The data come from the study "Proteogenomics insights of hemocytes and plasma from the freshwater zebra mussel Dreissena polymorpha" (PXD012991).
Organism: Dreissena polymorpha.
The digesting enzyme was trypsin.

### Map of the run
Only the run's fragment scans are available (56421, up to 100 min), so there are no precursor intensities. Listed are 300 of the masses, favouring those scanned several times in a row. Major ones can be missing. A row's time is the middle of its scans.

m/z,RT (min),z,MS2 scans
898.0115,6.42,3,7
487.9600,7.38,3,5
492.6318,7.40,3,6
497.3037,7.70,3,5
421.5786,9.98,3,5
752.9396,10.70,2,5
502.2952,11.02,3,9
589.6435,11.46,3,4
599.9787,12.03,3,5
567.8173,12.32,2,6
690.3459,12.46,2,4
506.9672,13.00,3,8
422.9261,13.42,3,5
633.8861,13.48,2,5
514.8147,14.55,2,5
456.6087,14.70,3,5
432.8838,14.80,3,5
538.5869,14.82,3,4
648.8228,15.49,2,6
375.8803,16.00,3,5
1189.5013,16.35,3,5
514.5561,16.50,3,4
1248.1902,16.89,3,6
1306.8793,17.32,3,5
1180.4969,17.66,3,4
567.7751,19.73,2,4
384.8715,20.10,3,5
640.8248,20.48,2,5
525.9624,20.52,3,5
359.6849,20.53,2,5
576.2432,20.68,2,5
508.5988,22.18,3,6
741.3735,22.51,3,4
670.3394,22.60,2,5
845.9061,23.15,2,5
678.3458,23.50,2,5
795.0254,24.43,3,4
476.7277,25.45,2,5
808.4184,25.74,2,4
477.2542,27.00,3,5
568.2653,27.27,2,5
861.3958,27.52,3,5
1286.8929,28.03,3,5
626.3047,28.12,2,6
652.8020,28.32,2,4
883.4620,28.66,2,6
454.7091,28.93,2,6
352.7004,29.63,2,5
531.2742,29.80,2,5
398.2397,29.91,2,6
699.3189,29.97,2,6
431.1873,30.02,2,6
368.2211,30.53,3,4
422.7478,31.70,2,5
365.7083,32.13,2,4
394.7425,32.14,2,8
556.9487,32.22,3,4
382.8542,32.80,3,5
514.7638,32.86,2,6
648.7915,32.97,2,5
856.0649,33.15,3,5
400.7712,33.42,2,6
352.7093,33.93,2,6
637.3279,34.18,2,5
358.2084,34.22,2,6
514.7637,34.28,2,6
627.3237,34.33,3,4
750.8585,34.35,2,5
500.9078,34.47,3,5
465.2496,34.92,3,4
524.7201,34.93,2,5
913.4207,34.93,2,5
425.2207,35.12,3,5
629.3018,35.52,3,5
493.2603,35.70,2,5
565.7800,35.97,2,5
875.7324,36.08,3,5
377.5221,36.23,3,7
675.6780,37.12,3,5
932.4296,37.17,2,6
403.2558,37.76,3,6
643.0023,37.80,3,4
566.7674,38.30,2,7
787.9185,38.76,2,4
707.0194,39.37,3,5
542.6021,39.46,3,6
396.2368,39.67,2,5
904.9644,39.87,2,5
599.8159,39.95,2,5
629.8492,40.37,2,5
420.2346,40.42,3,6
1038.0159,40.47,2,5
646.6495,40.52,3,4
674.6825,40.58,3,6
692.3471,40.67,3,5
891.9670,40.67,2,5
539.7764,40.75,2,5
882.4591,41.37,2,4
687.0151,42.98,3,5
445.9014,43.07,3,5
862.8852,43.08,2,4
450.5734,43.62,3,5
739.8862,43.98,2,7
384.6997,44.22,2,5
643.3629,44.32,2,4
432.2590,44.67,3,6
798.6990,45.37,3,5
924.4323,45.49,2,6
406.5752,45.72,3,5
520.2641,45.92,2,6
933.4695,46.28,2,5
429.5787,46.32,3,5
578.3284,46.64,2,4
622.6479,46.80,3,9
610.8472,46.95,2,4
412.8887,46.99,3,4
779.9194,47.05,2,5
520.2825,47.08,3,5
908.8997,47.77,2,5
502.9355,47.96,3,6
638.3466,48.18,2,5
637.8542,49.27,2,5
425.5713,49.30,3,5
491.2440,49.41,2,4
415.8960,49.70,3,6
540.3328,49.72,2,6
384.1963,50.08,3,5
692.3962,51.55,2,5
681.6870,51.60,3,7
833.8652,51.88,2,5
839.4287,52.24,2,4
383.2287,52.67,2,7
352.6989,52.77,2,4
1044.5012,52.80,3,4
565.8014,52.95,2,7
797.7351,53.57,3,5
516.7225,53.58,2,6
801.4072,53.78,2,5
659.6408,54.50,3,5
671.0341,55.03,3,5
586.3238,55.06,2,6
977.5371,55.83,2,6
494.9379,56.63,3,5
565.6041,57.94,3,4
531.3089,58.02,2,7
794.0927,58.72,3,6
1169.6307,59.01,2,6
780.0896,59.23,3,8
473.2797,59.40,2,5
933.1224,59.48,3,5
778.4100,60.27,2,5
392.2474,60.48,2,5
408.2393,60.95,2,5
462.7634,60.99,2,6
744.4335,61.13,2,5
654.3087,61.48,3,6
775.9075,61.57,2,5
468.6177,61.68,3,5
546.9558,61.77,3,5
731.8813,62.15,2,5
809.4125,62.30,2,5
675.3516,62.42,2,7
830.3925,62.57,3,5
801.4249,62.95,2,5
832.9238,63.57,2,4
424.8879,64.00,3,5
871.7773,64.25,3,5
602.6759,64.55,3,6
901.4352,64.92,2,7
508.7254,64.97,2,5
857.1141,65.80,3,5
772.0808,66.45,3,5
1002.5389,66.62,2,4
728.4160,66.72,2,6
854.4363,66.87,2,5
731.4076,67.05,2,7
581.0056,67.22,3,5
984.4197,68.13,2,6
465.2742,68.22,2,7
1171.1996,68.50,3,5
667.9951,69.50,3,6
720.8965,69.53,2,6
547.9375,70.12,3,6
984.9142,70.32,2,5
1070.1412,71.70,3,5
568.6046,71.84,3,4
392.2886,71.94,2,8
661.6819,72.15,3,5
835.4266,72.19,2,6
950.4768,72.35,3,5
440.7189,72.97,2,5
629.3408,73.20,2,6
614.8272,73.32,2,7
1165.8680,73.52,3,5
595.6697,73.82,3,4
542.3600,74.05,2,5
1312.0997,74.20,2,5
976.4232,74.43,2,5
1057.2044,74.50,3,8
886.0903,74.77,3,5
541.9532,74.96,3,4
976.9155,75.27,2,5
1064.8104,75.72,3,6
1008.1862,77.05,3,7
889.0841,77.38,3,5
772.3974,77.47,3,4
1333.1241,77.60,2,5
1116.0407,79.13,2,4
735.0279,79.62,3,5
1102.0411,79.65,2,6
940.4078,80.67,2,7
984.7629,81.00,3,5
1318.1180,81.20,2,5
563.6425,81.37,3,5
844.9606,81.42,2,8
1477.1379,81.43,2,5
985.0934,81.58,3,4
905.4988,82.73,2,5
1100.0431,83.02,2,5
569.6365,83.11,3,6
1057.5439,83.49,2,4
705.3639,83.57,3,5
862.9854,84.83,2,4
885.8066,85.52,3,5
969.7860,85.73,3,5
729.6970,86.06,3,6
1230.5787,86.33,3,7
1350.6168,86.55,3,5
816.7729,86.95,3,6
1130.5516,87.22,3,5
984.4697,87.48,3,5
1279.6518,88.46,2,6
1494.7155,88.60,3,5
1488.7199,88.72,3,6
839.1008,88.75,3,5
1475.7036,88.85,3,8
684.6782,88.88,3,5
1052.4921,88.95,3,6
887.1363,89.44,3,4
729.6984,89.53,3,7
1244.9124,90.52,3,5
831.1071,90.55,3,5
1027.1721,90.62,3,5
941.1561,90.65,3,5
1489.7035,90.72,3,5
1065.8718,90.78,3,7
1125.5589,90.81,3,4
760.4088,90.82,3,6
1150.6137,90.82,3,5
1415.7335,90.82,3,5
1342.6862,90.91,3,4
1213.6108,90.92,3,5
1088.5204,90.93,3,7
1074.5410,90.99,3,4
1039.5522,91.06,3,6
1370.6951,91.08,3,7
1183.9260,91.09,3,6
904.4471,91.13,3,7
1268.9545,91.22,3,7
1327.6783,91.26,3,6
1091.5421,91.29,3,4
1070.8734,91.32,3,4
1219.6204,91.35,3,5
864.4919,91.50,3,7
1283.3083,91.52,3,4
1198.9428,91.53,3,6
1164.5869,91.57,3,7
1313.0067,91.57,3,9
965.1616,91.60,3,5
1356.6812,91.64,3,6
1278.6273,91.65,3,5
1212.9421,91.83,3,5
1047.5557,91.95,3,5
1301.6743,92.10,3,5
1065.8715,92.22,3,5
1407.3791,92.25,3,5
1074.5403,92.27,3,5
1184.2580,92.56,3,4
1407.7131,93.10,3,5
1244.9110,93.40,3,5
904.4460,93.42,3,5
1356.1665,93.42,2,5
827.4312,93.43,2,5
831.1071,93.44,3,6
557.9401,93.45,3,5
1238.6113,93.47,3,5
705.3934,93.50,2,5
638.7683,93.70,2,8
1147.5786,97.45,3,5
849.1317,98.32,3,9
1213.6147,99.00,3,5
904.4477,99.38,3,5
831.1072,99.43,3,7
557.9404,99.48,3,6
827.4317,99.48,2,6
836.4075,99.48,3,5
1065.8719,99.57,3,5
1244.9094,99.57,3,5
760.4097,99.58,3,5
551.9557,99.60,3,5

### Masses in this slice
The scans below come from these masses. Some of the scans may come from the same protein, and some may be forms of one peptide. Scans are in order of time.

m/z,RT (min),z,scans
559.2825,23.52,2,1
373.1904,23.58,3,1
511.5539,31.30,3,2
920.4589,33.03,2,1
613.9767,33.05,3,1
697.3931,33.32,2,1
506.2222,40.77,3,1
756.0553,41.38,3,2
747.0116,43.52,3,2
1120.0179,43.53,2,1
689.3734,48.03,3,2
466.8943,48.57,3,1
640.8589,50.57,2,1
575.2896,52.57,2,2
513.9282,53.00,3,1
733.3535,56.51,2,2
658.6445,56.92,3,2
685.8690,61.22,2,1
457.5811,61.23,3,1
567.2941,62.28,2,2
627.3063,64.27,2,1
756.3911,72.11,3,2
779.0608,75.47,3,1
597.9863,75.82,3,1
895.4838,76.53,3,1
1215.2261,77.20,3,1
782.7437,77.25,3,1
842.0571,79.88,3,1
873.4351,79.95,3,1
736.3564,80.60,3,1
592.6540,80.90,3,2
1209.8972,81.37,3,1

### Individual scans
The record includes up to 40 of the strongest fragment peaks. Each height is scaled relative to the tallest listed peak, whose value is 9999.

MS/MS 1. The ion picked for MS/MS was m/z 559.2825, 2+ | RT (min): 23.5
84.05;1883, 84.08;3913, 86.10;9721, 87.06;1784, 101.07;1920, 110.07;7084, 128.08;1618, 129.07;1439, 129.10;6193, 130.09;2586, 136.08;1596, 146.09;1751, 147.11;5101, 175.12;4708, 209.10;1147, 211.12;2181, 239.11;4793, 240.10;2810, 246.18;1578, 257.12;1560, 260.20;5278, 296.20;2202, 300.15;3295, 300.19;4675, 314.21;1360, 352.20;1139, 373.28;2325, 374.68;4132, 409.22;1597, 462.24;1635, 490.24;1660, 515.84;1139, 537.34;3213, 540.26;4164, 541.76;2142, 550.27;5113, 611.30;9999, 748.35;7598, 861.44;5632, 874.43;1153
Ions assigned: 84.05 [Imm-Q-NH3] | 86.10 [Imm-L/I] | 101.07 [a1] | 110.07 [Imm-H] | 136.08 [Imm-Y] | 175.12 [y1] | 209.10 [HA internal] | 239.11 [b2-H2O] | 240.10 [b2-NH3] | 257.12 [b2] | 352.20 [b3-H2O] | 374.68 [y6²⁺] | 409.22 [y3] | 490.24 [b4-NH3] | 540.26 [y4] | 550.27 [precursor-H2O²⁺] | 611.30 [y5] | 748.35 [y6] | 861.44 [y7]
Ranking: {"QQLHAMYAR": "confident"}

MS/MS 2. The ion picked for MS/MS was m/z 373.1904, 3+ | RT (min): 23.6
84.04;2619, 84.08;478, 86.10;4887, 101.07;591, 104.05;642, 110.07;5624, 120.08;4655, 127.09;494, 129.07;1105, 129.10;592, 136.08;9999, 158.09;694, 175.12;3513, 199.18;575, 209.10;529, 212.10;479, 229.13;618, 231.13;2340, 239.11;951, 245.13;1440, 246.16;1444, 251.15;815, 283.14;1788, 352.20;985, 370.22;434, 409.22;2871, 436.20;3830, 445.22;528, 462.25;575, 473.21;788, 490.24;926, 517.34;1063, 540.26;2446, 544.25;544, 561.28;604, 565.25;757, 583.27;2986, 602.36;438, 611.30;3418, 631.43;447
The same neutral mass as scan 1, in a different charge state and at about the same time. Recurring here: scan 1's y1, y3, y4 and y5.
Ions assigned: 84.04 [Imm-Q-NH3] | 86.10 [Imm-L/I] | 101.07 [a1] | 104.05 [Imm-M] | 110.07 [Imm-H] | 136.08 [Imm-Y] | 158.09 [y1-NH3] | 175.12 [y1] | 209.10 [HA internal] | 229.13 [a2] | 239.11 [b2-H2O] | 245.13 [b4-H2O²⁺] | 246.16 [y2] | 251.15 [LH internal] | 352.20 [b3-H2O] | 409.22 [y3] | 490.24 [b4-NH3] | 540.26 [y4] | 561.28 [b5-NH3] | 611.30 [y5]
Ranking: {"QQLHAMYAR": "confident"}

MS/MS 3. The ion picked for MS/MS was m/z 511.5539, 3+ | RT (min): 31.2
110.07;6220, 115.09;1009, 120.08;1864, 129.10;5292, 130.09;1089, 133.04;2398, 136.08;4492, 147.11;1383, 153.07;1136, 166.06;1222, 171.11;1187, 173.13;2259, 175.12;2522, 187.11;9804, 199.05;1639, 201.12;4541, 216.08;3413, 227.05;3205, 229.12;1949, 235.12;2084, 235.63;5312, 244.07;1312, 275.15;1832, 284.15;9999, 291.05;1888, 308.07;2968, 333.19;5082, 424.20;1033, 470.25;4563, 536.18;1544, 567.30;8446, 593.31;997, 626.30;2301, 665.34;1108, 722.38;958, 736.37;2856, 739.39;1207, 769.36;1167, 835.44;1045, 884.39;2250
Ions assigned: 110.07 [Imm-H] | 133.04 [a1] | 175.12 [y1] | 201.12 [LD-CO internal] | 229.12 [LD internal] | 235.12 [PH internal] | 235.63 [y4²⁺] | 244.07 [b2-CH4SO] | 275.15 [y5-H2O²⁺] | 284.15 [y5²⁺] | 308.07 [b2] | 333.19 [y3] | 470.25 [y4] | 536.18 [b4] | 567.30 [y5] | 769.36 [y7] | 884.39 [y8]
Ranking: {"C[Carbamidomethyl]M[Oxidation]LDIDSDPHSAR": "confident"}

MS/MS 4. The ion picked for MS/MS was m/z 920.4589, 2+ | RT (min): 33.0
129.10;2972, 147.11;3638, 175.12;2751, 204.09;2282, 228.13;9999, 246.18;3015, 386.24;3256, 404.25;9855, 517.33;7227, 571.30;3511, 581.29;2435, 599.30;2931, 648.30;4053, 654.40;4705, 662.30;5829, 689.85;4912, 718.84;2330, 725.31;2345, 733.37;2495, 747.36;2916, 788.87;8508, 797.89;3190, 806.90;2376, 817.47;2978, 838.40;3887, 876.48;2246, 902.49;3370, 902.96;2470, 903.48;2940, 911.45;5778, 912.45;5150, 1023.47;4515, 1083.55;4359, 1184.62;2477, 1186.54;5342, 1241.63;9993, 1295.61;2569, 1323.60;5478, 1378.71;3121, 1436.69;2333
Ions assigned: 129.10 [y1-H2O] | 147.11 [y1] | 228.13 [b2] | 246.18 [y2] | 386.24 [y4-H2O] | 404.25 [y4] | 517.33 [y5] | 571.30 [a5] | 581.29 [b5-H2O] | 599.30 [b5] | 654.40 [y6] | 662.30 [b11²⁺] | 689.85 [y12²⁺] | 718.84 [b12²⁺] | 733.37 [y13²⁺] | 747.36 [b13²⁺] | 788.87 [b14-H2O²⁺] | 797.89 [b14²⁺] | 806.90 [y14²⁺] | 817.47 [y7] | 838.40 [b15-H2O²⁺] | 911.45 [precursor-H2O²⁺] | 1023.47 [b9] | 1083.55 [y9] | 1184.62 [y10] | 1186.54 [b10] | 1241.63 [y11] | 1323.60 [b11] | 1378.71 [y12] | 1436.69 [b12]
Ranking: {"LNFSHGTHEYHLGTVK": "confident"}

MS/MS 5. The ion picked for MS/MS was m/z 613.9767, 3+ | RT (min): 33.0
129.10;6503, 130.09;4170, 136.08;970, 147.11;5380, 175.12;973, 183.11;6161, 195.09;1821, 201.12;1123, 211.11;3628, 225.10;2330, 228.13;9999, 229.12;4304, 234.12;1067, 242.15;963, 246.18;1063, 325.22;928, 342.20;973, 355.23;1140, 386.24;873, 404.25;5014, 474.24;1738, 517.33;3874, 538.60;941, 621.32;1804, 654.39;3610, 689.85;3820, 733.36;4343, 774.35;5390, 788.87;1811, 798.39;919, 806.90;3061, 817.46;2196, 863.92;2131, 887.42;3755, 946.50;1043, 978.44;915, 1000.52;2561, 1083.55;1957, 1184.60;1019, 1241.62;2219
The same neutral mass as scan 4, in a different charge state and at about the same time. The peaks in common include that scan's y5, y6, y7, y10, y11, y12²⁺, y13²⁺ and y14²⁺.
Ions assigned: 129.10 [y1-H2O] | 130.09 [y1-NH3] | 136.08 [Imm-Y] | 147.11 [y1] | 183.11 [TV-H2O internal] | 195.09 [HG internal] | 201.12 [TV internal] | 211.11 [b2-NH3] | 225.10 [SH internal] | 228.13 [b2] | 246.18 [y2] | 386.24 [y4-H2O] | 404.25 [y4] | 517.33 [y5] | 621.32 [y11²⁺] | 654.39 [y6] | 689.85 [y12²⁺] | 733.36 [y13²⁺] | 788.87 [b14-H2O²⁺] | 798.39 [y14-NH3²⁺] | 806.90 [y14²⁺] | 817.46 [y7] | 863.92 [y15²⁺] | 946.50 [y8] | 1184.60 [y10] | 1241.62 [y11]
Ranking: {"LNFSHGTHEYHLGTVK": "confident"}

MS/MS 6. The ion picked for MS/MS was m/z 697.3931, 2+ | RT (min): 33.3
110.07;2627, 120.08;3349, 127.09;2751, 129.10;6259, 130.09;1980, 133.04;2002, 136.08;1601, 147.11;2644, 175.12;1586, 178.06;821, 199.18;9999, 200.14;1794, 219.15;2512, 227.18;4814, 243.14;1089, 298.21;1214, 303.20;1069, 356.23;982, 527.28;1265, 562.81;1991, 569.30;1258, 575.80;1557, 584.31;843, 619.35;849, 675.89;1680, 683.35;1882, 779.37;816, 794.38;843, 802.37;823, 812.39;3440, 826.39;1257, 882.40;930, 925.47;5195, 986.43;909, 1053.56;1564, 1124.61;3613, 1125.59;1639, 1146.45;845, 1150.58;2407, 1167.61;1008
Ions assigned: 110.07 [Imm-H] | 129.10 [y1-H2O] | 130.09 [y1-NH3] | 147.11 [y1] | 199.18 [a2] | 227.18 [b2] | 243.14 [AK[Carbamyl] internal] | 298.21 [b3] | 303.20 [y3] | 356.23 [b6²⁺] | 569.30 [y5] | 575.80 [y10-NH3²⁺] | 584.31 [y10²⁺] | 683.35 [y6] | 794.38 [y7-H2O] | 812.39 [y7] | 925.47 [y8] | 1150.58 [y10-NH3] | 1167.61 [y10]
Ranking: {"IIAK[Carbamyl]IENHEGVK": "fairly confident"}

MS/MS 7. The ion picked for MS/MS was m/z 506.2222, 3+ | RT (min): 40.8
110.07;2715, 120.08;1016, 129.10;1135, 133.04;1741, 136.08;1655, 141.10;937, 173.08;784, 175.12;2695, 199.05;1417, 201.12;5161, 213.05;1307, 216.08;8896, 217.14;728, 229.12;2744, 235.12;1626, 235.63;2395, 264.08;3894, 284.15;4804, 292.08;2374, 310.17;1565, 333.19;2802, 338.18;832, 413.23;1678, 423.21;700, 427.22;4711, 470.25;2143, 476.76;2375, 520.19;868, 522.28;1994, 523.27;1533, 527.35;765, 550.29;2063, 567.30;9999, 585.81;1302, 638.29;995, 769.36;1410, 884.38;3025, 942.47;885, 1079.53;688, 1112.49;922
Compared with scan 3, this peptide measures about 16.00 Da lighter. Recurring here: that scan's y1, y3, y4, y4²⁺, y5, y5²⁺, y7 and y8. Moved by the same mass: that scan's b2 to 292.08, b4 to 520.19.
Ions assigned: 110.07 [Imm-H] | 133.04 [a1] | 175.12 [y1] | 201.12 [LD-CO internal] | 229.12 [LD internal] | 235.12 [PH internal] | 235.63 [y4²⁺] | 264.08 [a2] | 284.15 [y5²⁺] | 292.08 [b2] | 333.19 [y3] | 470.25 [y4] | 520.19 [b4] | 567.30 [y5] | 769.36 [y7] | 884.38 [y8] | 1112.49 [y10]
Ranking: {"C[Carbamidomethyl]MLDIDSDPHSAR": "confident"}

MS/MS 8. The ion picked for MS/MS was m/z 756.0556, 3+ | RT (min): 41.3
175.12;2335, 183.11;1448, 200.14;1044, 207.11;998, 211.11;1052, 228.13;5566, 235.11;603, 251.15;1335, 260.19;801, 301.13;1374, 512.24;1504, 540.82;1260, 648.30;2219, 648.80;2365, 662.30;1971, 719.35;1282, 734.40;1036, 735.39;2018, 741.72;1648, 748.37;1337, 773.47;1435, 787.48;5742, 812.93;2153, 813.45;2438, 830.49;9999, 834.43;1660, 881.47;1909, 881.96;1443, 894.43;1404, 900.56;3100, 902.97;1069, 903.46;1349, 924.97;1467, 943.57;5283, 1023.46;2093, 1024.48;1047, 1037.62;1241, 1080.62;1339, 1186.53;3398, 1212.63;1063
Relative to scan 5, this peptide measures about 426.24 Da heavier. Shared peaks include scan 5's b2. Shifted by that mass, divided by the ion's charge: that scan's y4 to 830.49 (y7 here), y5 to 943.57 (y8 here), y6 to 1080.62 (y9 here), y11²⁺ to 834.43 (y14²⁺ here), y12²⁺ to 902.97 (y15²⁺ here).
Ions assigned: 175.12 [y1] | 200.14 [a2] | 207.11 [FS-CO internal] | 211.11 [b2-NH3] | 228.13 [b2] | 235.11 [FS internal] | 251.15 [HL internal] | 301.13 [YH internal] | 512.24 [b9²⁺] | 540.82 [y9²⁺] | 662.30 [b11²⁺] | 773.47 [y6] | 813.45 [y7-NH3] | 830.49 [y7] | 834.43 [y14²⁺] | 894.43 [b8] | 902.97 [y15²⁺] | 903.46 [y15²⁺ isotope] | 943.57 [y8] | 1023.46 [b9] | 1080.62 [y9] | 1186.53 [b10]
Ranking: {"LNFSHGTHEYHLGTVK[Carbamyl]NIR": "fairly confident"}

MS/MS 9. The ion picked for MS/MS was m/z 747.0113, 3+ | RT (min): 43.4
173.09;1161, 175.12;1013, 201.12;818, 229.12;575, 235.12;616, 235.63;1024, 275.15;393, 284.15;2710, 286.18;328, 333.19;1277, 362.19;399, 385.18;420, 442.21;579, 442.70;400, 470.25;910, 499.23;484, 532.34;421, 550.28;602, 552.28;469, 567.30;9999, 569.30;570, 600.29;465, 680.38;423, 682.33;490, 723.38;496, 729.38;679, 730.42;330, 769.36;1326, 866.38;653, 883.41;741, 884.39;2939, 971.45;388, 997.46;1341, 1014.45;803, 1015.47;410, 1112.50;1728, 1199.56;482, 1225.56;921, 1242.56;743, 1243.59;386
Compared with scan 7, this peptide measures about 722.37 Da heavier. Shared peaks include that scan's y3, y4, y4²⁺, y5, y5²⁺, y7, y8 and y10. Shifted by that mass: that scan's b2 to 1014.45 (b8 here), b4 to 1242.56 (b10 here).
Ions assigned: 173.09 [b2] | 175.12 [y1] | 201.12 [LD-CO internal] | 229.12 [LD internal] | 235.12 [PH internal] | 235.63 [y4²⁺] | 275.15 [y5-H2O²⁺] | 284.15 [y5²⁺] | 286.18 [b3] | 333.19 [y3] | 385.18 [y7²⁺] | 442.21 [b7²⁺] | 442.70 [y8²⁺] | 470.25 [y4] | 550.28 [y5-NH3] | 552.28 [b5] | 567.30 [y5] | 682.33 [y6] | 723.38 [b6] | 769.36 [y7] | 866.38 [b7-NH3] | 883.41 [b7] | 884.39 [y8] | 997.46 [y9] | 1014.45 [b8] | 1112.50 [y10] | 1242.56 [b10]
Ranking: {"TALEHK[Carbamyl]C[Carbamidomethyl]MLDIDSDPHSAR": "fairly confident"}

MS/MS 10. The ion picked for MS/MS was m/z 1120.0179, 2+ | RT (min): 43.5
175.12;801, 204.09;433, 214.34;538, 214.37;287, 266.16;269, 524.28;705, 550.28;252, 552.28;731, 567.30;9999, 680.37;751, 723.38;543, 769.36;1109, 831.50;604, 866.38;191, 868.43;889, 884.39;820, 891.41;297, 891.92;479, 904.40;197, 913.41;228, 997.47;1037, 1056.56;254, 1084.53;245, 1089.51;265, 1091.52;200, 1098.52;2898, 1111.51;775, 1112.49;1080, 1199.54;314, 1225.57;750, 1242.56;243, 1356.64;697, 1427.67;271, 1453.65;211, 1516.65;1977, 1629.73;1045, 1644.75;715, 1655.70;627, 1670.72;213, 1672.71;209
The same neutral mass as scan 9, in a different charge state and at about the same time. Recurring here: that scan's b6, b10, y1, y5, y7, y8, y9 and y10.
Ions assigned: 175.12 [y1] | 524.28 [a5] | 550.28 [y5-NH3] | 552.28 [b5] | 567.30 [y5] | 723.38 [b6] | 769.36 [y7] | 866.38 [b7-NH3] | 884.39 [y8] | 904.40 [y15-NH3²⁺] | 997.47 [y9] | 1111.51 [precursor-NH3²⁺] | 1112.49 [y10] | 1225.57 [y11] | 1242.56 [b10] | 1356.64 [y12] | 1453.65 [b12-NH3] | 1516.65 [y13] | 1655.70 [b14-NH3] | 1670.72 [y14-NH3] | 1672.71 [b14]
Ranking: {"TALEHK[Carbamyl]C[Carbamidomethyl]MLDIDSDPHSAR": "tentative", "[Carbamyl]-TALEHKC[Carbamidomethyl]MLDIDSDPHSAR": "doubtful"}
Localization is not certain.

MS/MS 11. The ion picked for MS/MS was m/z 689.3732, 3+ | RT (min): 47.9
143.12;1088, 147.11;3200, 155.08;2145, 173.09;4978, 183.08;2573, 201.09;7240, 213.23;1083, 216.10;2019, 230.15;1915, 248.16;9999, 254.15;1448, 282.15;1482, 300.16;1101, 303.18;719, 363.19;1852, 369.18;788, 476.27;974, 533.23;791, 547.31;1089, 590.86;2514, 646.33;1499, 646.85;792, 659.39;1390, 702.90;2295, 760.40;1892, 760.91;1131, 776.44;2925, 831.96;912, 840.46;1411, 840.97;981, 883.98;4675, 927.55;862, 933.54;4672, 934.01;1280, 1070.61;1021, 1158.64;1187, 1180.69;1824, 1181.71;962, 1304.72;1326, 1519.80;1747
Ions assigned: 147.11 [y1] | 173.09 [a2] | 183.08 [b2-H2O] | 201.09 [b2] | 216.10 [SQ internal] | 230.15 [y2-H2O] | 248.16 [y2] | 282.15 [b3-H2O] | 300.16 [b3] | 363.19 [y3] | 369.18 [b4-H2O] | 476.27 [y4] | 547.31 [y5] | 590.86 [y11²⁺] | 659.39 [y12²⁺] | 702.90 [y13²⁺] | 760.40 [b14²⁺] | 776.44 [y14²⁺] | 831.96 [y15-NH3²⁺] | 840.46 [y15²⁺] | 883.98 [y16²⁺] | 927.55 [y9] | 1180.69 [y11] | 1519.80 [b14]
Ranking: {"EAVSQFSHPRPVAIALDTK": "confident"}

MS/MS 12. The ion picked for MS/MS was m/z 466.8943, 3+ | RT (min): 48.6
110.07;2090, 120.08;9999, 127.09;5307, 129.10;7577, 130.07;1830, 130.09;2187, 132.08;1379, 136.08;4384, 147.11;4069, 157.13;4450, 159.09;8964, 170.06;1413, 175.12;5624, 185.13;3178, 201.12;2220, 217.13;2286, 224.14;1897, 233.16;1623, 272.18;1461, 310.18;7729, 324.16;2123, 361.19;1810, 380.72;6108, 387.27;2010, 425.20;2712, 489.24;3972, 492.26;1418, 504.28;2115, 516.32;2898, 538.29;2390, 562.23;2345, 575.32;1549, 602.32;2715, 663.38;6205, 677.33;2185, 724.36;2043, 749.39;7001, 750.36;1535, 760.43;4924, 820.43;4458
Ions assigned: 129.10 [y1-H2O] | 130.09 [y1-NH3] | 136.08 [Imm-Y] | 147.11 [y1] | 159.09 [Imm-W] | 310.18 [y2] | 425.20 [y3] | 538.29 [y4] | 562.23 [b5] | 724.36 [y5] | 820.43 [y6-NH3]
Ranking: {"GTKDC[Carbamidomethyl]IWIDYK": "confident"}

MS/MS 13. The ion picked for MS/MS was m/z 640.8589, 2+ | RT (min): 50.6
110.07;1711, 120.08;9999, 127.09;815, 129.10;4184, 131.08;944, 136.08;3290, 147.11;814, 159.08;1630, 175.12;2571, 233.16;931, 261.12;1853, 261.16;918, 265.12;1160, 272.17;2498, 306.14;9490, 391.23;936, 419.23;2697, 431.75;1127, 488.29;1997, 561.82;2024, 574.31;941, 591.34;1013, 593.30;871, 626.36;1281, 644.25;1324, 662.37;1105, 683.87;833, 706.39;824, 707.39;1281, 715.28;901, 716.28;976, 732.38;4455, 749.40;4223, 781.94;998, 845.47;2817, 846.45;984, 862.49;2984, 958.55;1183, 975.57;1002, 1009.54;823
Ions assigned: 120.08 [Imm-F] | 131.08 [a2] | 136.08 [Imm-Y] | 159.08 [b2] | 175.12 [y1] | 233.16 [FL-CO internal] | 261.16 [FL internal] | 272.17 [y2] | 306.14 [b3] | 391.23 [a4] | 419.23 [b4] | 431.75 [y7²⁺] | 488.29 [y8²⁺] | 561.82 [y9²⁺] | 574.31 [y4-NH3] | 591.34 [y4] | 662.37 [y5] | 732.38 [y6-NH3] | 749.40 [y6] | 845.47 [y7-NH3] | 862.49 [y7] | 958.55 [y8-NH3] | 975.57 [y8] | 1009.54 [b9]
Ranking: {"SAFLISAYRPR": "confident"}

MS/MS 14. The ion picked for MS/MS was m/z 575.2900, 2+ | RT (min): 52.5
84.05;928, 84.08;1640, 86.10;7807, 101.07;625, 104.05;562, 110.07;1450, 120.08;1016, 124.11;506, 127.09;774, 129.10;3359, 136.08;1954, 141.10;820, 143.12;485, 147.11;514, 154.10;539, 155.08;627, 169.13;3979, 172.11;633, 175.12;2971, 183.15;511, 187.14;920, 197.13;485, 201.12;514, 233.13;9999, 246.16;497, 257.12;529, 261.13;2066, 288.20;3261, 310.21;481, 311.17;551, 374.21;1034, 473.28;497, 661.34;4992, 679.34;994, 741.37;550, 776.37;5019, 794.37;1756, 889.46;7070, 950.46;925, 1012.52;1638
Ions assigned: 86.10 [Imm-L/I] | 104.05 [Imm-M] | 175.12 [y1] | 197.13 [b2-CH4SO] | 233.13 [a2] | 246.16 [y2] | 261.13 [b2] | 310.21 [b3-CH4SO] | 374.21 [b3] | 473.28 [y4] | 661.34 [y6] | 776.37 [y7] | 889.46 [y8]
Ranking: {"M[Oxidation]IIDGMNIAR": "confident"}

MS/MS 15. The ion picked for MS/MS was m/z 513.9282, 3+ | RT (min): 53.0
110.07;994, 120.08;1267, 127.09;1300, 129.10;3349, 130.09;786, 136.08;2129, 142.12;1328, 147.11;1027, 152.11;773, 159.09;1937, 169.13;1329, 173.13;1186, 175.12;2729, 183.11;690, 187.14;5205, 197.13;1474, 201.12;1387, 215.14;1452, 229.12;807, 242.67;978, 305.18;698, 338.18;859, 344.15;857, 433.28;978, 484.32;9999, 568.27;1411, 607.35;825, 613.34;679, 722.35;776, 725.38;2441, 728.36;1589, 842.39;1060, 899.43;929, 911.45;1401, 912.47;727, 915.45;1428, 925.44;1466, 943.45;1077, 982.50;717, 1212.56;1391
Ions assigned: 129.10 [y1-H2O] | 130.09 [y1-NH3] | 136.08 [Imm-Y] | 147.11 [y1] | 159.09 [Imm-W] | 187.14 [a2] | 197.13 [b2-H2O] | 215.14 [b2] | 305.18 [y3] | 344.15 [IDD internal] | 433.28 [y4] | 725.38 [y6] | 911.45 [y7] | 982.50 [y8] | 1212.56 [y10]
Ranking: {"LTIDDAWYEKGTK": "confident"}

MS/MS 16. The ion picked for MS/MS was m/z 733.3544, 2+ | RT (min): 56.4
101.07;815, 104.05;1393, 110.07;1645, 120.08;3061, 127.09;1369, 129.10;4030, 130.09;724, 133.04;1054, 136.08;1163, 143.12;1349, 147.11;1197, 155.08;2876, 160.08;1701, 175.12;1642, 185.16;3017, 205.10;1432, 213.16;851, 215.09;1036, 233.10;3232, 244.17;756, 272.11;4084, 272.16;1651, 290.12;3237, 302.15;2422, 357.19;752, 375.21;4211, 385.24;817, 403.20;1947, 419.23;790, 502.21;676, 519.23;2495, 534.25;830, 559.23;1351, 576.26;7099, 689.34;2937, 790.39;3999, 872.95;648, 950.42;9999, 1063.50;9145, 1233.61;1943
Ions assigned: 104.05 [Imm-M] | 127.09 [GP-CO internal] | 133.04 [Imm-C(cam)] | 155.08 [GP internal] | 175.12 [y1] | 205.10 [a2] | 215.09 [b2-H2O] | 233.10 [b2] | 272.11 [b3-H2O] | 272.16 [TGI internal] | 290.12 [b3] | 375.21 [a4] | 385.24 [TGII internal] | 403.20 [b4] | 502.21 [y4-NH3] | 519.23 [y4] | 559.23 [y5-NH3] | 576.26 [y5] | 689.34 [y6] | 790.39 [y7] | 950.42 [y8] | 1063.50 [y9] | 1233.61 [y11]
Ranking: {"MTGIIC[Carbamidomethyl]TIGPSC[Carbamidomethyl]R": "confident"}

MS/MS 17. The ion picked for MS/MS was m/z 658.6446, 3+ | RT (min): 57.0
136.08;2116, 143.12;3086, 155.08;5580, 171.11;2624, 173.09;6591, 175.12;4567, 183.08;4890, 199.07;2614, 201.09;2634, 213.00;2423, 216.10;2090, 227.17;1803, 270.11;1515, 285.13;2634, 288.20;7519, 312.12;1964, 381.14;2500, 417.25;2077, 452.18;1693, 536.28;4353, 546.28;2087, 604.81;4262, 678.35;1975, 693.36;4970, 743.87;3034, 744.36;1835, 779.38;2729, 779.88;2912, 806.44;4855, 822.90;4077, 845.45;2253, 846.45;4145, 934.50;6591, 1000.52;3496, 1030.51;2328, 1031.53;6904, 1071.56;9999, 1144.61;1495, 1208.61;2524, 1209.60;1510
Ions assigned: 173.09 [a2] | 175.12 [y1] | 183.08 [b2-H2O] | 201.09 [b2] | 285.13 [FH internal] | 288.20 [y2] | 312.12 [b3-H2O] | 417.25 [y3] | 536.28 [y8²⁺] | 546.28 [y4] | 604.81 [y9²⁺] | 678.35 [y10²⁺] | 693.36 [y5] | 743.87 [y11²⁺] | 779.38 [y12²⁺] | 779.88 [y12²⁺ isotope] | 806.44 [y6] | 822.90 [y13²⁺] | 934.50 [y7] | 1071.56 [y8] | 1208.61 [y9]
Ranking: {"EAESAMFHHQLFEELR": "confident"}

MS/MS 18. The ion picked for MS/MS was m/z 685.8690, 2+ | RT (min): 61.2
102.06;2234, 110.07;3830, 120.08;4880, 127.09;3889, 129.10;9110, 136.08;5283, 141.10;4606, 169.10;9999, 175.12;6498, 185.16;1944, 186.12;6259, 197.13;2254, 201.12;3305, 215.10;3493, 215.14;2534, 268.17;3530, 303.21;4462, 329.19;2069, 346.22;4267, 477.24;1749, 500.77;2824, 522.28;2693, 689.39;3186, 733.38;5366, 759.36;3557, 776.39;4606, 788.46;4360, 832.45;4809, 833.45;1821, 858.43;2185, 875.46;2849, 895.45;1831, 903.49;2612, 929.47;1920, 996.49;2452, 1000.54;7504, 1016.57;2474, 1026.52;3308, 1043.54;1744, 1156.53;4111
Ions assigned: none made
Ranking: unknown

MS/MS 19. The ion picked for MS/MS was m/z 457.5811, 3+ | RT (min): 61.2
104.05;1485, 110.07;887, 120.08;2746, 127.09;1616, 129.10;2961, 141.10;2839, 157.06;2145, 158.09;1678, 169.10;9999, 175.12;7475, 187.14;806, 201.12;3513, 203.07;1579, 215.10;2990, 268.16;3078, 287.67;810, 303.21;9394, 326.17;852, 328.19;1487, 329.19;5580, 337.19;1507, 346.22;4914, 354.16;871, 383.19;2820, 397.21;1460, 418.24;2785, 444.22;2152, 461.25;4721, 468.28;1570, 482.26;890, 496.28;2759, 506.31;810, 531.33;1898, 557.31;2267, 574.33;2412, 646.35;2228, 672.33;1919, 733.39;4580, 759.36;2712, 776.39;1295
Ions assigned: 141.10 [PA-CO internal] | 158.09 [y1-NH3] | 169.10 [PA internal] | 175.12 [y1] | 203.07 [SD internal] | 215.10 [b2] | 268.16 [PAV internal] | 287.67 [y4²⁺] | 326.17 [DLP internal] | 328.19 [b3] | 329.19 [y2-NH3] | 346.22 [y2] | 397.21 [DLPA internal] | 444.22 [y3-NH3] | 461.25 [y3] | 468.28 [a5] | 496.28 [b5] | 557.31 [y4-NH3] | 574.33 [y4] | 672.33 [y5-NH3] | 759.36 [y6-NH3] | 776.39 [y6]
Ranking: {"VDLPAVSDIDK[Carbamyl]R": "fairly confident"}

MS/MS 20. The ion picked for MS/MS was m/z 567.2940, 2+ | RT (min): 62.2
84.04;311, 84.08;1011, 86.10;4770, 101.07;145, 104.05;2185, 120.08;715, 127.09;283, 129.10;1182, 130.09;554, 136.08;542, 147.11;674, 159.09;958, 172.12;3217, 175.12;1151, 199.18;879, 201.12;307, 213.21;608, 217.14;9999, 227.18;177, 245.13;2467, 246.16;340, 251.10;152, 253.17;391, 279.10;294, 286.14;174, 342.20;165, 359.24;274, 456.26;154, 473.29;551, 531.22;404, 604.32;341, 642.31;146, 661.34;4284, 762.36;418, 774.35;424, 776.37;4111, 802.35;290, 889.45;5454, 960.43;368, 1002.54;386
Against scan 14, the neutral mass is about 15.99 Da lighter. The peaks in common include that scan's y1, y2, y4, y6, y7 and y8. Shifted by that mass: scan 14's b2 to 245.13.
Ions assigned: 86.10 [Imm-L/I] | 104.05 [Imm-M] | 175.12 [y1] | 199.18 [II-CO internal] | 217.14 [a2] | 227.18 [II internal] | 245.13 [b2] | 246.16 [y2] | 286.14 [IDG internal] | 342.20 [IID internal] | 359.24 [y3] | 456.26 [y4-NH3] | 473.29 [y4] | 604.32 [y5] | 661.34 [y6] | 776.37 [y7] | 889.45 [y8] | 1002.54 [y9]
Ranking: {"MIIDGMNIAR": "confident"}

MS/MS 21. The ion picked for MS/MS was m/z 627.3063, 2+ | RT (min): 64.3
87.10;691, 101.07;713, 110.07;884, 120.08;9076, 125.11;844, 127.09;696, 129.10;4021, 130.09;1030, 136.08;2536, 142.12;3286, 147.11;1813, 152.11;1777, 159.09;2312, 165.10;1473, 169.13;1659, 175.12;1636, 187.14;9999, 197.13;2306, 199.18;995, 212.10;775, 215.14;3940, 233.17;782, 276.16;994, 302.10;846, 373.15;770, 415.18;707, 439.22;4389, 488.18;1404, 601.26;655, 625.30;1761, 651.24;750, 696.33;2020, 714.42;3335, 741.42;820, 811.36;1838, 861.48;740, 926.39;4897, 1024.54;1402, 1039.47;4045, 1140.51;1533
Compared with scan 15, the neutral mass is about 286.16 Da lighter. The peaks in common include that scan's b2 and y1. Moved by the same mass: that scan's y6 to 439.22 (y3 here), y7 to 625.30 (y4 here), y8 to 696.33 (y5 here), y10 to 926.39 (y7 here).
Ions assigned: 129.10 [y1-H2O] | 130.09 [y1-NH3] | 136.08 [Imm-Y] | 147.11 [y1] | 159.09 [Imm-W] | 187.14 [a2] | 197.13 [b2-H2O] | 215.14 [b2] | 276.16 [y2] | 302.10 [DDA internal] | 373.15 [DAW internal] | 415.18 [IDDA internal] | 439.22 [y3] | 488.18 [DDAW internal] | 625.30 [y4] | 696.33 [y5] | 811.36 [y6] | 926.39 [y7] | 1039.47 [y8] | 1140.51 [y9]
Ranking: {"LTIDDAWYEK": "confident"}

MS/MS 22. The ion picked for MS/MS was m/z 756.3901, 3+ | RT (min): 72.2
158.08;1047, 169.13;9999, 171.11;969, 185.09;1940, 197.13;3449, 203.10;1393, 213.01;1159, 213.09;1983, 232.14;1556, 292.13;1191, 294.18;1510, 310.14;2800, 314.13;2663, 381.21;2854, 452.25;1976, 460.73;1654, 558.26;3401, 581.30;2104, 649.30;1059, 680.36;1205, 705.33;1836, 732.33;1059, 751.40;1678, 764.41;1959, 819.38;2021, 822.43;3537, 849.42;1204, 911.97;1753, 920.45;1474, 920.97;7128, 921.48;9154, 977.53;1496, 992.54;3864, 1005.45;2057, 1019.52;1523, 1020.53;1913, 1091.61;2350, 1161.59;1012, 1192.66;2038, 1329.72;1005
Ions assigned: 169.13 [PV-CO internal] | 171.11 [VA internal] | 197.13 [PV internal] | 203.10 [a2] | 213.09 [b2-H2O] | 294.18 [y2] | 310.14 [b3-H2O] | 314.13 [PTD internal] | 381.21 [y3] | 452.25 [y4] | 581.30 [y5] | 649.30 [PTDPTH internal] | 680.36 [y6] | 751.40 [y7] | 764.41 [y15²⁺] | 822.43 [y8] | 911.97 [y18-H2O²⁺] | 920.97 [y18²⁺] | 921.48 [y18²⁺ isotope] | 992.54 [y10] | 1091.61 [y11] | 1192.66 [y12] | 1329.72 [y13]
Ranking: {"ETPVPTDPTHTVAVAAVEASFK": "confident"}

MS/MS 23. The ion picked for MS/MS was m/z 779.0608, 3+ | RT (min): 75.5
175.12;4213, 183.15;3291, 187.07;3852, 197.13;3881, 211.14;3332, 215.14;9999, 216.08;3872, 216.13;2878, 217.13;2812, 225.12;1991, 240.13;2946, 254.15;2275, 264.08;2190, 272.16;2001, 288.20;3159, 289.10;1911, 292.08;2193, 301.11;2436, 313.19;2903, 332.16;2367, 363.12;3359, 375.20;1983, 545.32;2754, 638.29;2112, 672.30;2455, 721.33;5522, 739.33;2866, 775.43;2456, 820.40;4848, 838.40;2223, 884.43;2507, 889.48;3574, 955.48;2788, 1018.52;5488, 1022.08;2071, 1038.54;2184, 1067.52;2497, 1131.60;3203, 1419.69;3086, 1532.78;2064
Ions assigned: 215.14 [a2] | 225.12 [b2-H2O] | 272.16 [a3] | 301.11 [GEN internal] | 375.20 [NFL internal] | 672.30 [b6-H2O] | 775.43 [y8] | 889.48 [y9] | 1018.52 [y10] | 1131.60 [y11] | 1419.69 [y13] | 1532.78 [y14]
Ranking: {"EIGENFLLC[Carbamidomethyl]QIENGGELGSKK": "fairly confident"}

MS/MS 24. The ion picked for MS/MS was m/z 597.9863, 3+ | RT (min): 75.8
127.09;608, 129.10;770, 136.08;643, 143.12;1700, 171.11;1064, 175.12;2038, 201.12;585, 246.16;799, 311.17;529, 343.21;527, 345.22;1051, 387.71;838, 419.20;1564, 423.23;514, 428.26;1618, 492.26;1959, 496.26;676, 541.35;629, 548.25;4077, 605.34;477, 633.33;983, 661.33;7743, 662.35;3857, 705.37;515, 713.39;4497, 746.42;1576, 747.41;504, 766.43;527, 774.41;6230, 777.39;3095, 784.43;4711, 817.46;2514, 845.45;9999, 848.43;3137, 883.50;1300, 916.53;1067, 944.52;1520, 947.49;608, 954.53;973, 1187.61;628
Ions assigned: 143.12 [AV-CO internal] | 171.11 [AV internal] | 175.12 [y1] | 246.16 [y2] | 345.22 [y3] | 387.71 [b6²⁺] | 419.20 [b3] | 423.23 [b7²⁺] | 428.26 [y4-CH4SO] | 492.26 [y4] | 548.25 [b4] | 605.34 [y5] | 633.33 [a5] | 661.33 [b5] | 713.39 [y7-CH4SO] | 746.42 [a6] | 774.41 [b6] | 777.39 [y7] | 784.43 [y8-CH4SO] | 817.46 [a7] | 845.45 [b7] | 848.43 [y8] | 883.50 [y9-CH4SO] | 916.53 [a8] | 944.52 [b8] | 947.49 [y9] | 954.53 [y10-CH4SO] | 1187.61 [b11]
Ranking: {"RFDEILAVADGIM[Oxidation]VAR": "confident"}

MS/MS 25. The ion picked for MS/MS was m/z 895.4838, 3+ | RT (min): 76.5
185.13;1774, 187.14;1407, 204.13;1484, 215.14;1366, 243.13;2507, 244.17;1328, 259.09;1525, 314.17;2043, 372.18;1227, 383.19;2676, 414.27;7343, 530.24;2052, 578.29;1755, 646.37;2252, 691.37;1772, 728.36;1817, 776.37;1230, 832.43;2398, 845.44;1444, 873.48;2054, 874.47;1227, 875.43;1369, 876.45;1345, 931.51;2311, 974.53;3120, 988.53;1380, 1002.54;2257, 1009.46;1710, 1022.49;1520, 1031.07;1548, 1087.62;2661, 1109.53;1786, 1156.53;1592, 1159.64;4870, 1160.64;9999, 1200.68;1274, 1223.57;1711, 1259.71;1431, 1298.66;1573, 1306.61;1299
Ions assigned: 215.14 [a2] | 243.13 [b2] | 646.37 [y6] | 832.43 [y8] | 876.45 [b15²⁺] | 931.51 [y9] | 1002.54 [y10]
Ranking: {"IENHEGVKRFDEILAVADGIMVAR with an M+2 precursor": "tentative"}

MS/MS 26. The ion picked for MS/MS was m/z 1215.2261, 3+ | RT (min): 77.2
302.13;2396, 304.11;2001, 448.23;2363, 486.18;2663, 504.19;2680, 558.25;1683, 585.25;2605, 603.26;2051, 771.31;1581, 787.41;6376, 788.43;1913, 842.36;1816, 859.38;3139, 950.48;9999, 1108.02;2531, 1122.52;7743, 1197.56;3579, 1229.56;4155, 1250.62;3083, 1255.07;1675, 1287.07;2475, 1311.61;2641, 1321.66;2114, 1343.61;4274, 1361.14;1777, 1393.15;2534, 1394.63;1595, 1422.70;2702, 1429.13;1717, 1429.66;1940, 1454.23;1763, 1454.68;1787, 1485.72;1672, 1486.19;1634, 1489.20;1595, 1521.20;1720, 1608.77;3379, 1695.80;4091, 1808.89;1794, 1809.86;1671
Ions assigned: 302.13 [b3] | 304.11 [TSD internal] | 448.23 [y3] | 486.18 [b5-H2O] | 504.19 [b5] | 585.25 [b6-H2O] | 603.26 [b6] | 771.31 [b8-NH3] | 787.41 [y6] | 842.36 [b9-NH3] | 859.38 [b9] | 950.48 [y7] | 1108.02 [y19²⁺] | 1122.52 [y9] | 1197.56 [y22-CH4SO²⁺] | 1229.56 [y22²⁺] | 1250.62 [y10] | 1255.07 [y23-CH4SO²⁺] | 1287.07 [y23²⁺] | 1311.61 [y24-CH4SO²⁺] | 1321.66 [y11] | 1343.61 [y24²⁺] | 1361.14 [y25-CH4SO²⁺] | 1393.15 [y25²⁺] | 1422.70 [y12] | 1429.13 [b28²⁺] | 1429.66 [b15] | 1489.20 [y28-CH4SO²⁺] | 1521.20 [y28²⁺] | 1608.77 [y14] | 1695.80 [y15] | 1808.89 [y16]
Ranking: {"AETSDVANAVLDGADC[Carbamidomethyl]VM[Oxidation]LSGETAKGDYPLEC[Carbamidomethyl]LR": "confident"}

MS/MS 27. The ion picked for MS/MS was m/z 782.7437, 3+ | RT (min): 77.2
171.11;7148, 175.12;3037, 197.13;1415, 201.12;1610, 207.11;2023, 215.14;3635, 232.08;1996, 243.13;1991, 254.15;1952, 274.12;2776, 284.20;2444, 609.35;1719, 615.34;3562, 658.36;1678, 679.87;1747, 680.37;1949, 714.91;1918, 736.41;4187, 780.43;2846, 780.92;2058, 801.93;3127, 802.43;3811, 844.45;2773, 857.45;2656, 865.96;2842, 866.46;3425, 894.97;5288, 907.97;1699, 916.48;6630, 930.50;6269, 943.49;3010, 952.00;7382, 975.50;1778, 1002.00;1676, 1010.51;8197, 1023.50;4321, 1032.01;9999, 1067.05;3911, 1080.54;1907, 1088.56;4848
Ions assigned: 171.11 [b2] | 175.12 [y1] | 197.13 [IT-H2O internal] | 215.14 [IT internal] | 232.08 [C[Carbamidomethyl]A internal] | 243.13 [LE internal] | 274.12 [IC[Carbamidomethyl] internal] | 284.20 [b3] | 609.35 [y5-NH3] | 615.34 [y10²⁺] | 679.87 [y11²⁺] | 680.37 [y11²⁺ isotope] | 736.41 [y12²⁺] | 801.93 [y13²⁺] | 802.43 [y13²⁺ isotope] | 857.45 [y14-NH3²⁺] | 865.96 [y14²⁺] | 866.46 [y14²⁺ isotope] | 907.97 [y15-NH3²⁺] | 916.48 [y15²⁺] | 943.49 [y16-NH3²⁺] | 952.00 [y16²⁺] | 1023.50 [y17-NH3²⁺] | 1032.01 [y17²⁺] | 1088.56 [y18²⁺]
Ranking: {"AVIC[Carbamidomethyl]ATQMLESMITK[Carbamyl]PRPTR": "leaning"}

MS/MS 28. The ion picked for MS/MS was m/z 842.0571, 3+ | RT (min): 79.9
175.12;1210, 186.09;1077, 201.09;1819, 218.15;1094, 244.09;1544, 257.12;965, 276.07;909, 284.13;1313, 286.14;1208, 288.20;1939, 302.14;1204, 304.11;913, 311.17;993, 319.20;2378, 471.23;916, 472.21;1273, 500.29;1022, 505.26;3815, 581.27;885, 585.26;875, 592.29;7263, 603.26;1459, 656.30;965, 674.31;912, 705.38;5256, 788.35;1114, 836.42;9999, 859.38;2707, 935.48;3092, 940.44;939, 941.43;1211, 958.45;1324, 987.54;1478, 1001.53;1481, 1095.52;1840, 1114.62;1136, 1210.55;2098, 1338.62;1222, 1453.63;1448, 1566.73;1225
Compared with scan 26, this peptide measures about 1119.51 Da lighter. Recurring here: that scan's b3, b6 and b9.
Ions assigned: 186.09 [AN internal] | 201.09 [b2] | 218.15 [y2] | 244.09 [DGA internal] | 257.12 [ANA internal] | 276.07 [DC[Carbamidomethyl] internal] | 284.13 [b3-H2O] | 286.14 [DVA internal] | 302.14 [b3] | 304.11 [TSD internal] | 319.20 [y3] | 505.26 [y5] | 585.26 [b6-H2O] | 592.29 [y6] | 603.26 [b6] | 656.30 [b7-H2O] | 674.31 [b7] | 705.38 [y7] | 788.35 [b8] | 836.42 [y8] | 859.38 [b9] | 935.48 [y9] | 940.44 [b10-H2O] | 941.43 [b10-NH3] | 958.45 [b10] | 1095.52 [y10] | 1210.55 [y11] | 1338.62 [y13] | 1453.63 [y14] | 1566.73 [y15]
Ranking: {"AETSDVANAVLDGADC[Carbamidomethyl]VMLSGETAK": "confident"}

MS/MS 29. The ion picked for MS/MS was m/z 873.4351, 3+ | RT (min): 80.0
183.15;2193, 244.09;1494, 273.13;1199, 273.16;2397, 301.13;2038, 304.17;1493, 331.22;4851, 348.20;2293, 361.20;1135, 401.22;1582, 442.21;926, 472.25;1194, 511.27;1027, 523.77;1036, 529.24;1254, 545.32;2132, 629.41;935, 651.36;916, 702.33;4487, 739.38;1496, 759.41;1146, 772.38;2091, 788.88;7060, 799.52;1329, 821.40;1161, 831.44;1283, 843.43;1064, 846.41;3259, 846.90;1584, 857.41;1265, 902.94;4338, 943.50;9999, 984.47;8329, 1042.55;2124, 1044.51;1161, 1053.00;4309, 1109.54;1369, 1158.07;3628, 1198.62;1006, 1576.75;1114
Ions assigned: 244.09 [NE internal] | 273.13 [HY-CO internal] | 273.16 [y4²⁺] | 301.13 [HY internal] | 304.17 [b3] | 331.22 [y2] | 348.20 [PIH internal] | 401.22 [b4] | 511.27 [PIHY internal] | 523.77 [y8²⁺] | 529.24 [HYID internal] | 545.32 [y4] | 651.36 [b6] | 702.33 [y11-NH3²⁺] | 739.38 [PIHYID internal] | 759.41 [y6] | 772.38 [y19³⁺] | 788.88 [y13²⁺] | 821.40 [y20³⁺] | 843.43 [y7-NH3] | 846.41 [y14²⁺] | 902.94 [y15²⁺] | 984.47 [y16²⁺] | 1042.55 [b9] | 1053.00 [y17²⁺] | 1109.54 [y18²⁺] | 1158.07 [y19²⁺] | 1198.62 [b11] | 1576.75 [y13]
Ranking: {"GVFPIHYIDGVMNEWTVDVDRR": "confident"}

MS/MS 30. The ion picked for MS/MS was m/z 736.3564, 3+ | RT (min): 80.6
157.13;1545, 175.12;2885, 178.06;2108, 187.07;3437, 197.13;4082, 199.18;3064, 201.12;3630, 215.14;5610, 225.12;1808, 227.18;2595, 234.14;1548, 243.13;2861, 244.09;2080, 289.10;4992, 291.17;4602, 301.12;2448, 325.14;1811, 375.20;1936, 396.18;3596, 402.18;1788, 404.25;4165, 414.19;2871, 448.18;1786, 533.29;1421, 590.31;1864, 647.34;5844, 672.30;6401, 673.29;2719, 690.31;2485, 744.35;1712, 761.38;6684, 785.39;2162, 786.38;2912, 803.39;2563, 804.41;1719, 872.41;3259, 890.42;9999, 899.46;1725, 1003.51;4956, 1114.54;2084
Compared with scan 23, the neutral mass is about 128.11 Da lighter. Moved by the same mass: that scan's y8 to 647.34 (y7 here), y9 to 761.38 (y8 here), y10 to 890.42 (y9 here).
Ions assigned: 187.07 [GE internal] | 199.18 [LL-CO internal] | 215.14 [a2] | 225.12 [b2-H2O] | 227.18 [LL internal] | 234.14 [y2] | 243.13 [b2] | 244.09 [EN internal] | 289.10 [C[Carbamidomethyl]Q internal] | 291.17 [y3] | 301.12 [GEN internal] | 375.20 [NFL internal] | 402.18 [LC[Carbamidomethyl]Q internal] | 404.25 [y4] | 448.18 [GENF internal] | 533.29 [y5] | 590.31 [y6] | 647.34 [y7] | 672.30 [b6-H2O] | 690.31 [b6] | 744.35 [y8-NH3] | 761.38 [y8] | 785.39 [b7-H2O] | 803.39 [b7] | 872.41 [y9-H2O] | 890.42 [y9] | 899.46 [b8-NH3] | 1003.51 [y10] | 1114.54 [y11-NH3]
Ranking: {"EIGENFLLC[Carbamidomethyl]QIENGGELGSK": "fairly confident"}

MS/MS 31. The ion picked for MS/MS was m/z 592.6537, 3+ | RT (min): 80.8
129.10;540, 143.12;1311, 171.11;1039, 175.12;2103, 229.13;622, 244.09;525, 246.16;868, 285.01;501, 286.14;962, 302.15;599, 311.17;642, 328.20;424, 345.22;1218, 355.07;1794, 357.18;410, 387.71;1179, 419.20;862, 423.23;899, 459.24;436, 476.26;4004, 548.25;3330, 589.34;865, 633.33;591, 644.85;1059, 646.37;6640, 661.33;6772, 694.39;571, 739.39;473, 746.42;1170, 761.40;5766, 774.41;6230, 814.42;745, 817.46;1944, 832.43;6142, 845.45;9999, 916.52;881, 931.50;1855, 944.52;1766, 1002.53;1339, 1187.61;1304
Relative to scan 24, this peptide measures about 16.00 Da lighter. The peaks in common include that scan's b6²⁺, b7, b7²⁺, b8, b11, y1, y2 and y3. Moved by the same mass: scan 24's y4 to 476.26, y5 to 589.34, y7 to 761.40, y8 to 832.43, y9 to 931.50.
Ions assigned: 143.12 [AV-CO internal] | 171.11 [AV internal] | 175.12 [y1] | 229.13 [y2-NH3] | 244.09 [ADG internal] | 246.16 [y2] | 286.14 [VAD internal] | 302.15 [GIM internal] | 328.20 [y3-NH3] | 345.22 [y3] | 357.18 [AVAD internal] | 387.71 [b6²⁺] | 419.20 [b3] | 423.23 [b7²⁺] | 459.24 [y4-NH3] | 476.26 [y4] | 548.25 [b4] | 589.34 [y5] | 633.33 [a5] | 646.37 [y6] | 661.33 [b5] | 746.42 [a6] | 761.40 [y7] | 774.41 [b6] | 814.42 [y8-H2O] | 817.46 [a7] | 832.43 [y8] | 845.45 [b7] | 916.52 [a8] | 931.50 [y9] | 944.52 [b8] | 1002.53 [y10] | 1187.61 [b11]
Ranking: {"RFDEILAVADGIMVAR": "confident"}

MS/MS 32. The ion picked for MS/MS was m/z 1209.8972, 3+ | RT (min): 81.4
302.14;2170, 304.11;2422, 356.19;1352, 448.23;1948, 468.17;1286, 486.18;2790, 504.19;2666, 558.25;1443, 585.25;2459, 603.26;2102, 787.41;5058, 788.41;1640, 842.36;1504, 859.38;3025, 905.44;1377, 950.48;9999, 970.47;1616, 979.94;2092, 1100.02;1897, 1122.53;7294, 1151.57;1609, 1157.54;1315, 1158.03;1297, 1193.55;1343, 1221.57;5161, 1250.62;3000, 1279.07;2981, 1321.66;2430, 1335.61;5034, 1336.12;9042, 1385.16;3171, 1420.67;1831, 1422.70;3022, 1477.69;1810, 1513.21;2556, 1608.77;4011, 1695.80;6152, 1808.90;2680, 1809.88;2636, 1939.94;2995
Compared with scan 26, this peptide measures about 15.99 Da lighter. The peaks in common include that scan's y7, y9, y10, y11, y12, y14, y15 and y16. Shifted by that mass, divided by the ion's charge: scan 26's y19²⁺ to 1100.02, y22²⁺ to 1221.57, y23²⁺ to 1279.07, y24²⁺ to 1335.61, y25²⁺ to 1385.16.
Ions assigned: 302.14 [b3] | 304.11 [TSD internal] | 356.19 [VANA internal] | 448.23 [y3] | 486.18 [b5-H2O] | 504.19 [b5] | 585.25 [b6-H2O] | 603.26 [b6] | 787.41 [y6] | 842.36 [b9-NH3] | 859.38 [b9] | 950.48 [y7] | 970.47 [y17²⁺] | 1100.02 [y19²⁺] | 1122.53 [y9] | 1157.54 [y20²⁺] | 1221.57 [y22²⁺] | 1250.62 [y10] | 1279.07 [y23²⁺] | 1321.66 [y11] | 1335.61 [y24²⁺] | 1336.12 [y24²⁺ isotope] | 1385.16 [y25²⁺] | 1420.67 [y26²⁺] | 1422.70 [y12] | 1477.69 [y27²⁺] | 1513.21 [y28²⁺] | 1608.77 [y14] | 1695.80 [y15] | 1808.90 [y16] | 1939.94 [y17]
Ranking: {"AETSDVANAVLDGADC[Carbamidomethyl]VMLSGETAKGDYPLEC[Carbamidomethyl]LR": "confident"}

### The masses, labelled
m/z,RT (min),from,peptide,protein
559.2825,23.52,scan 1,QQLHAMYAR,Pyruvate kinase (A0A9D4I507)
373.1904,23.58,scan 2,QQLHAMYAR,Pyruvate kinase (A0A9D4I507)
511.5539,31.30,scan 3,C[Carbamidomethyl]M[Oxidation]LDIDSDPHSAR,Pyruvate kinase (A0A9D4I507)
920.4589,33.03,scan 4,LNFSHGTHEYHLGTVK,Pyruvate kinase (A0A9D4I507)
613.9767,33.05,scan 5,LNFSHGTHEYHLGTVK,Pyruvate kinase (A0A9D4I507)
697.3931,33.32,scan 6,IIAK[Carbamyl]IENHEGVK,Pyruvate kinase (A0A9D4I507)
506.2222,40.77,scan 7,C[Carbamidomethyl]MLDIDSDPHSAR,Pyruvate kinase (A0A9D4I507)
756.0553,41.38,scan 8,LNFSHGTHEYHLGTVK[Carbamyl]NIR,Pyruvate kinase (A0A9D4I507)
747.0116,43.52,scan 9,TALEHK[Carbamyl]C[Carbamidomethyl]MLDIDSDPHSAR,Pyruvate kinase (A0A9D4I507)
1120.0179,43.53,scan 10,TALEHK[Carbamyl]C[Carbamidomethyl]MLDIDSDPHSAR (uncertain),"Pyruvate kinase (A0A9D4I507), if the peptide is right"
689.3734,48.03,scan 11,EAVSQFSHPRPVAIALDTK,Pyruvate kinase (A0A9D4I507)
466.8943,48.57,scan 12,GTKDC[Carbamidomethyl]IWIDYK,Pyruvate kinase (A0A9D4I507)
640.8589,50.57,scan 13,SAFLISAYRPR,Pyruvate kinase (A0A9D4I507)
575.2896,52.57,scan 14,M[Oxidation]IIDGMNIAR,Pyruvate kinase (A0A9D4I507)
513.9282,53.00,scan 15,LTIDDAWYEKGTK,Pyruvate kinase (A0A9D4I507)
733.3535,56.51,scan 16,MTGIIC[Carbamidomethyl]TIGPSC[Carbamidomethyl]R,Pyruvate kinase (A0A9D4I507)
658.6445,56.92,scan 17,EAESAMFHHQLFEELR,Pyruvate kinase (A0A9D4I507)
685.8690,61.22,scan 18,unassigned,-
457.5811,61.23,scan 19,VDLPAVSDIDK[Carbamyl]R,Pyruvate kinase (A0A9D4I507)
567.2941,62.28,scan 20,MIIDGMNIAR,Pyruvate kinase (A0A9D4I507)
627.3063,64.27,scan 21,LTIDDAWYEK,Pyruvate kinase (A0A9D4I507)
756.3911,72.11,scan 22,ETPVPTDPTHTVAVAAVEASFK,Pyruvate kinase (A0A9D4I507)
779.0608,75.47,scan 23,EIGENFLLC[Carbamidomethyl]QIENGGELGSKK,Pyruvate kinase (A0A9D4I507)
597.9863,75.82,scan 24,RFDEILAVADGIM[Oxidation]VAR,Pyruvate kinase (A0A9D4I507)
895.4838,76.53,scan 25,IENHEGVKRFDEILAVADGIMVAR with an M+2 precursor (uncertain),"Pyruvate kinase (A0A9D4I507), if the peptide is right"
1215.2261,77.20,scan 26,AETSDVANAVLDGADC[Carbamidomethyl]VM[Oxidation]LSGETAKGDYPLEC[Carbamidomethyl]LR,Pyruvate kinase (A0A9D4I507)
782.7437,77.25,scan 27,AVIC[Carbamidomethyl]ATQMLESMITK[Carbamyl]PRPTR (uncertain),"Pyruvate kinase (A0A9D4I507), if the peptide is right"
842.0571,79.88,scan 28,AETSDVANAVLDGADC[Carbamidomethyl]VMLSGETAK,Pyruvate kinase (A0A9D4I507)
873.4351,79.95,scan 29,GVFPIHYIDGVMNEWTVDVDRR,Pyruvate kinase (A0A9D4I507)
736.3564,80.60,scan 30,EIGENFLLC[Carbamidomethyl]QIENGGELGSK,Pyruvate kinase (A0A9D4I507)
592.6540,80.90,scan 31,RFDEILAVADGIMVAR,Pyruvate kinase (A0A9D4I507)
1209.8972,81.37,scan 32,AETSDVANAVLDGADC[Carbamidomethyl]VMLSGETAKGDYPLEC[Carbamidomethyl]LR,Pyruvate kinase (A0A9D4I507)

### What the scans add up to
- Scans 1, 2, 3, 4, 5, 6, 7, 8, 9, 11, 12, 13, 14, 15, 16, 17, 19, 20, 21, 22, 23, 24, 26, 28, 29, 30, 31 and 32: 22 peptides of Pyruvate kinase (DPMN_181123, A0A9D4I507). These scans cover residues 72-112, 120-167, 194-214, 239-259, 268-279, 319-346, 395-428, 436-451, 453-474, 489-499 and 520-541 of its 630 residues. Scans 10, 25 and 27 may belong here too.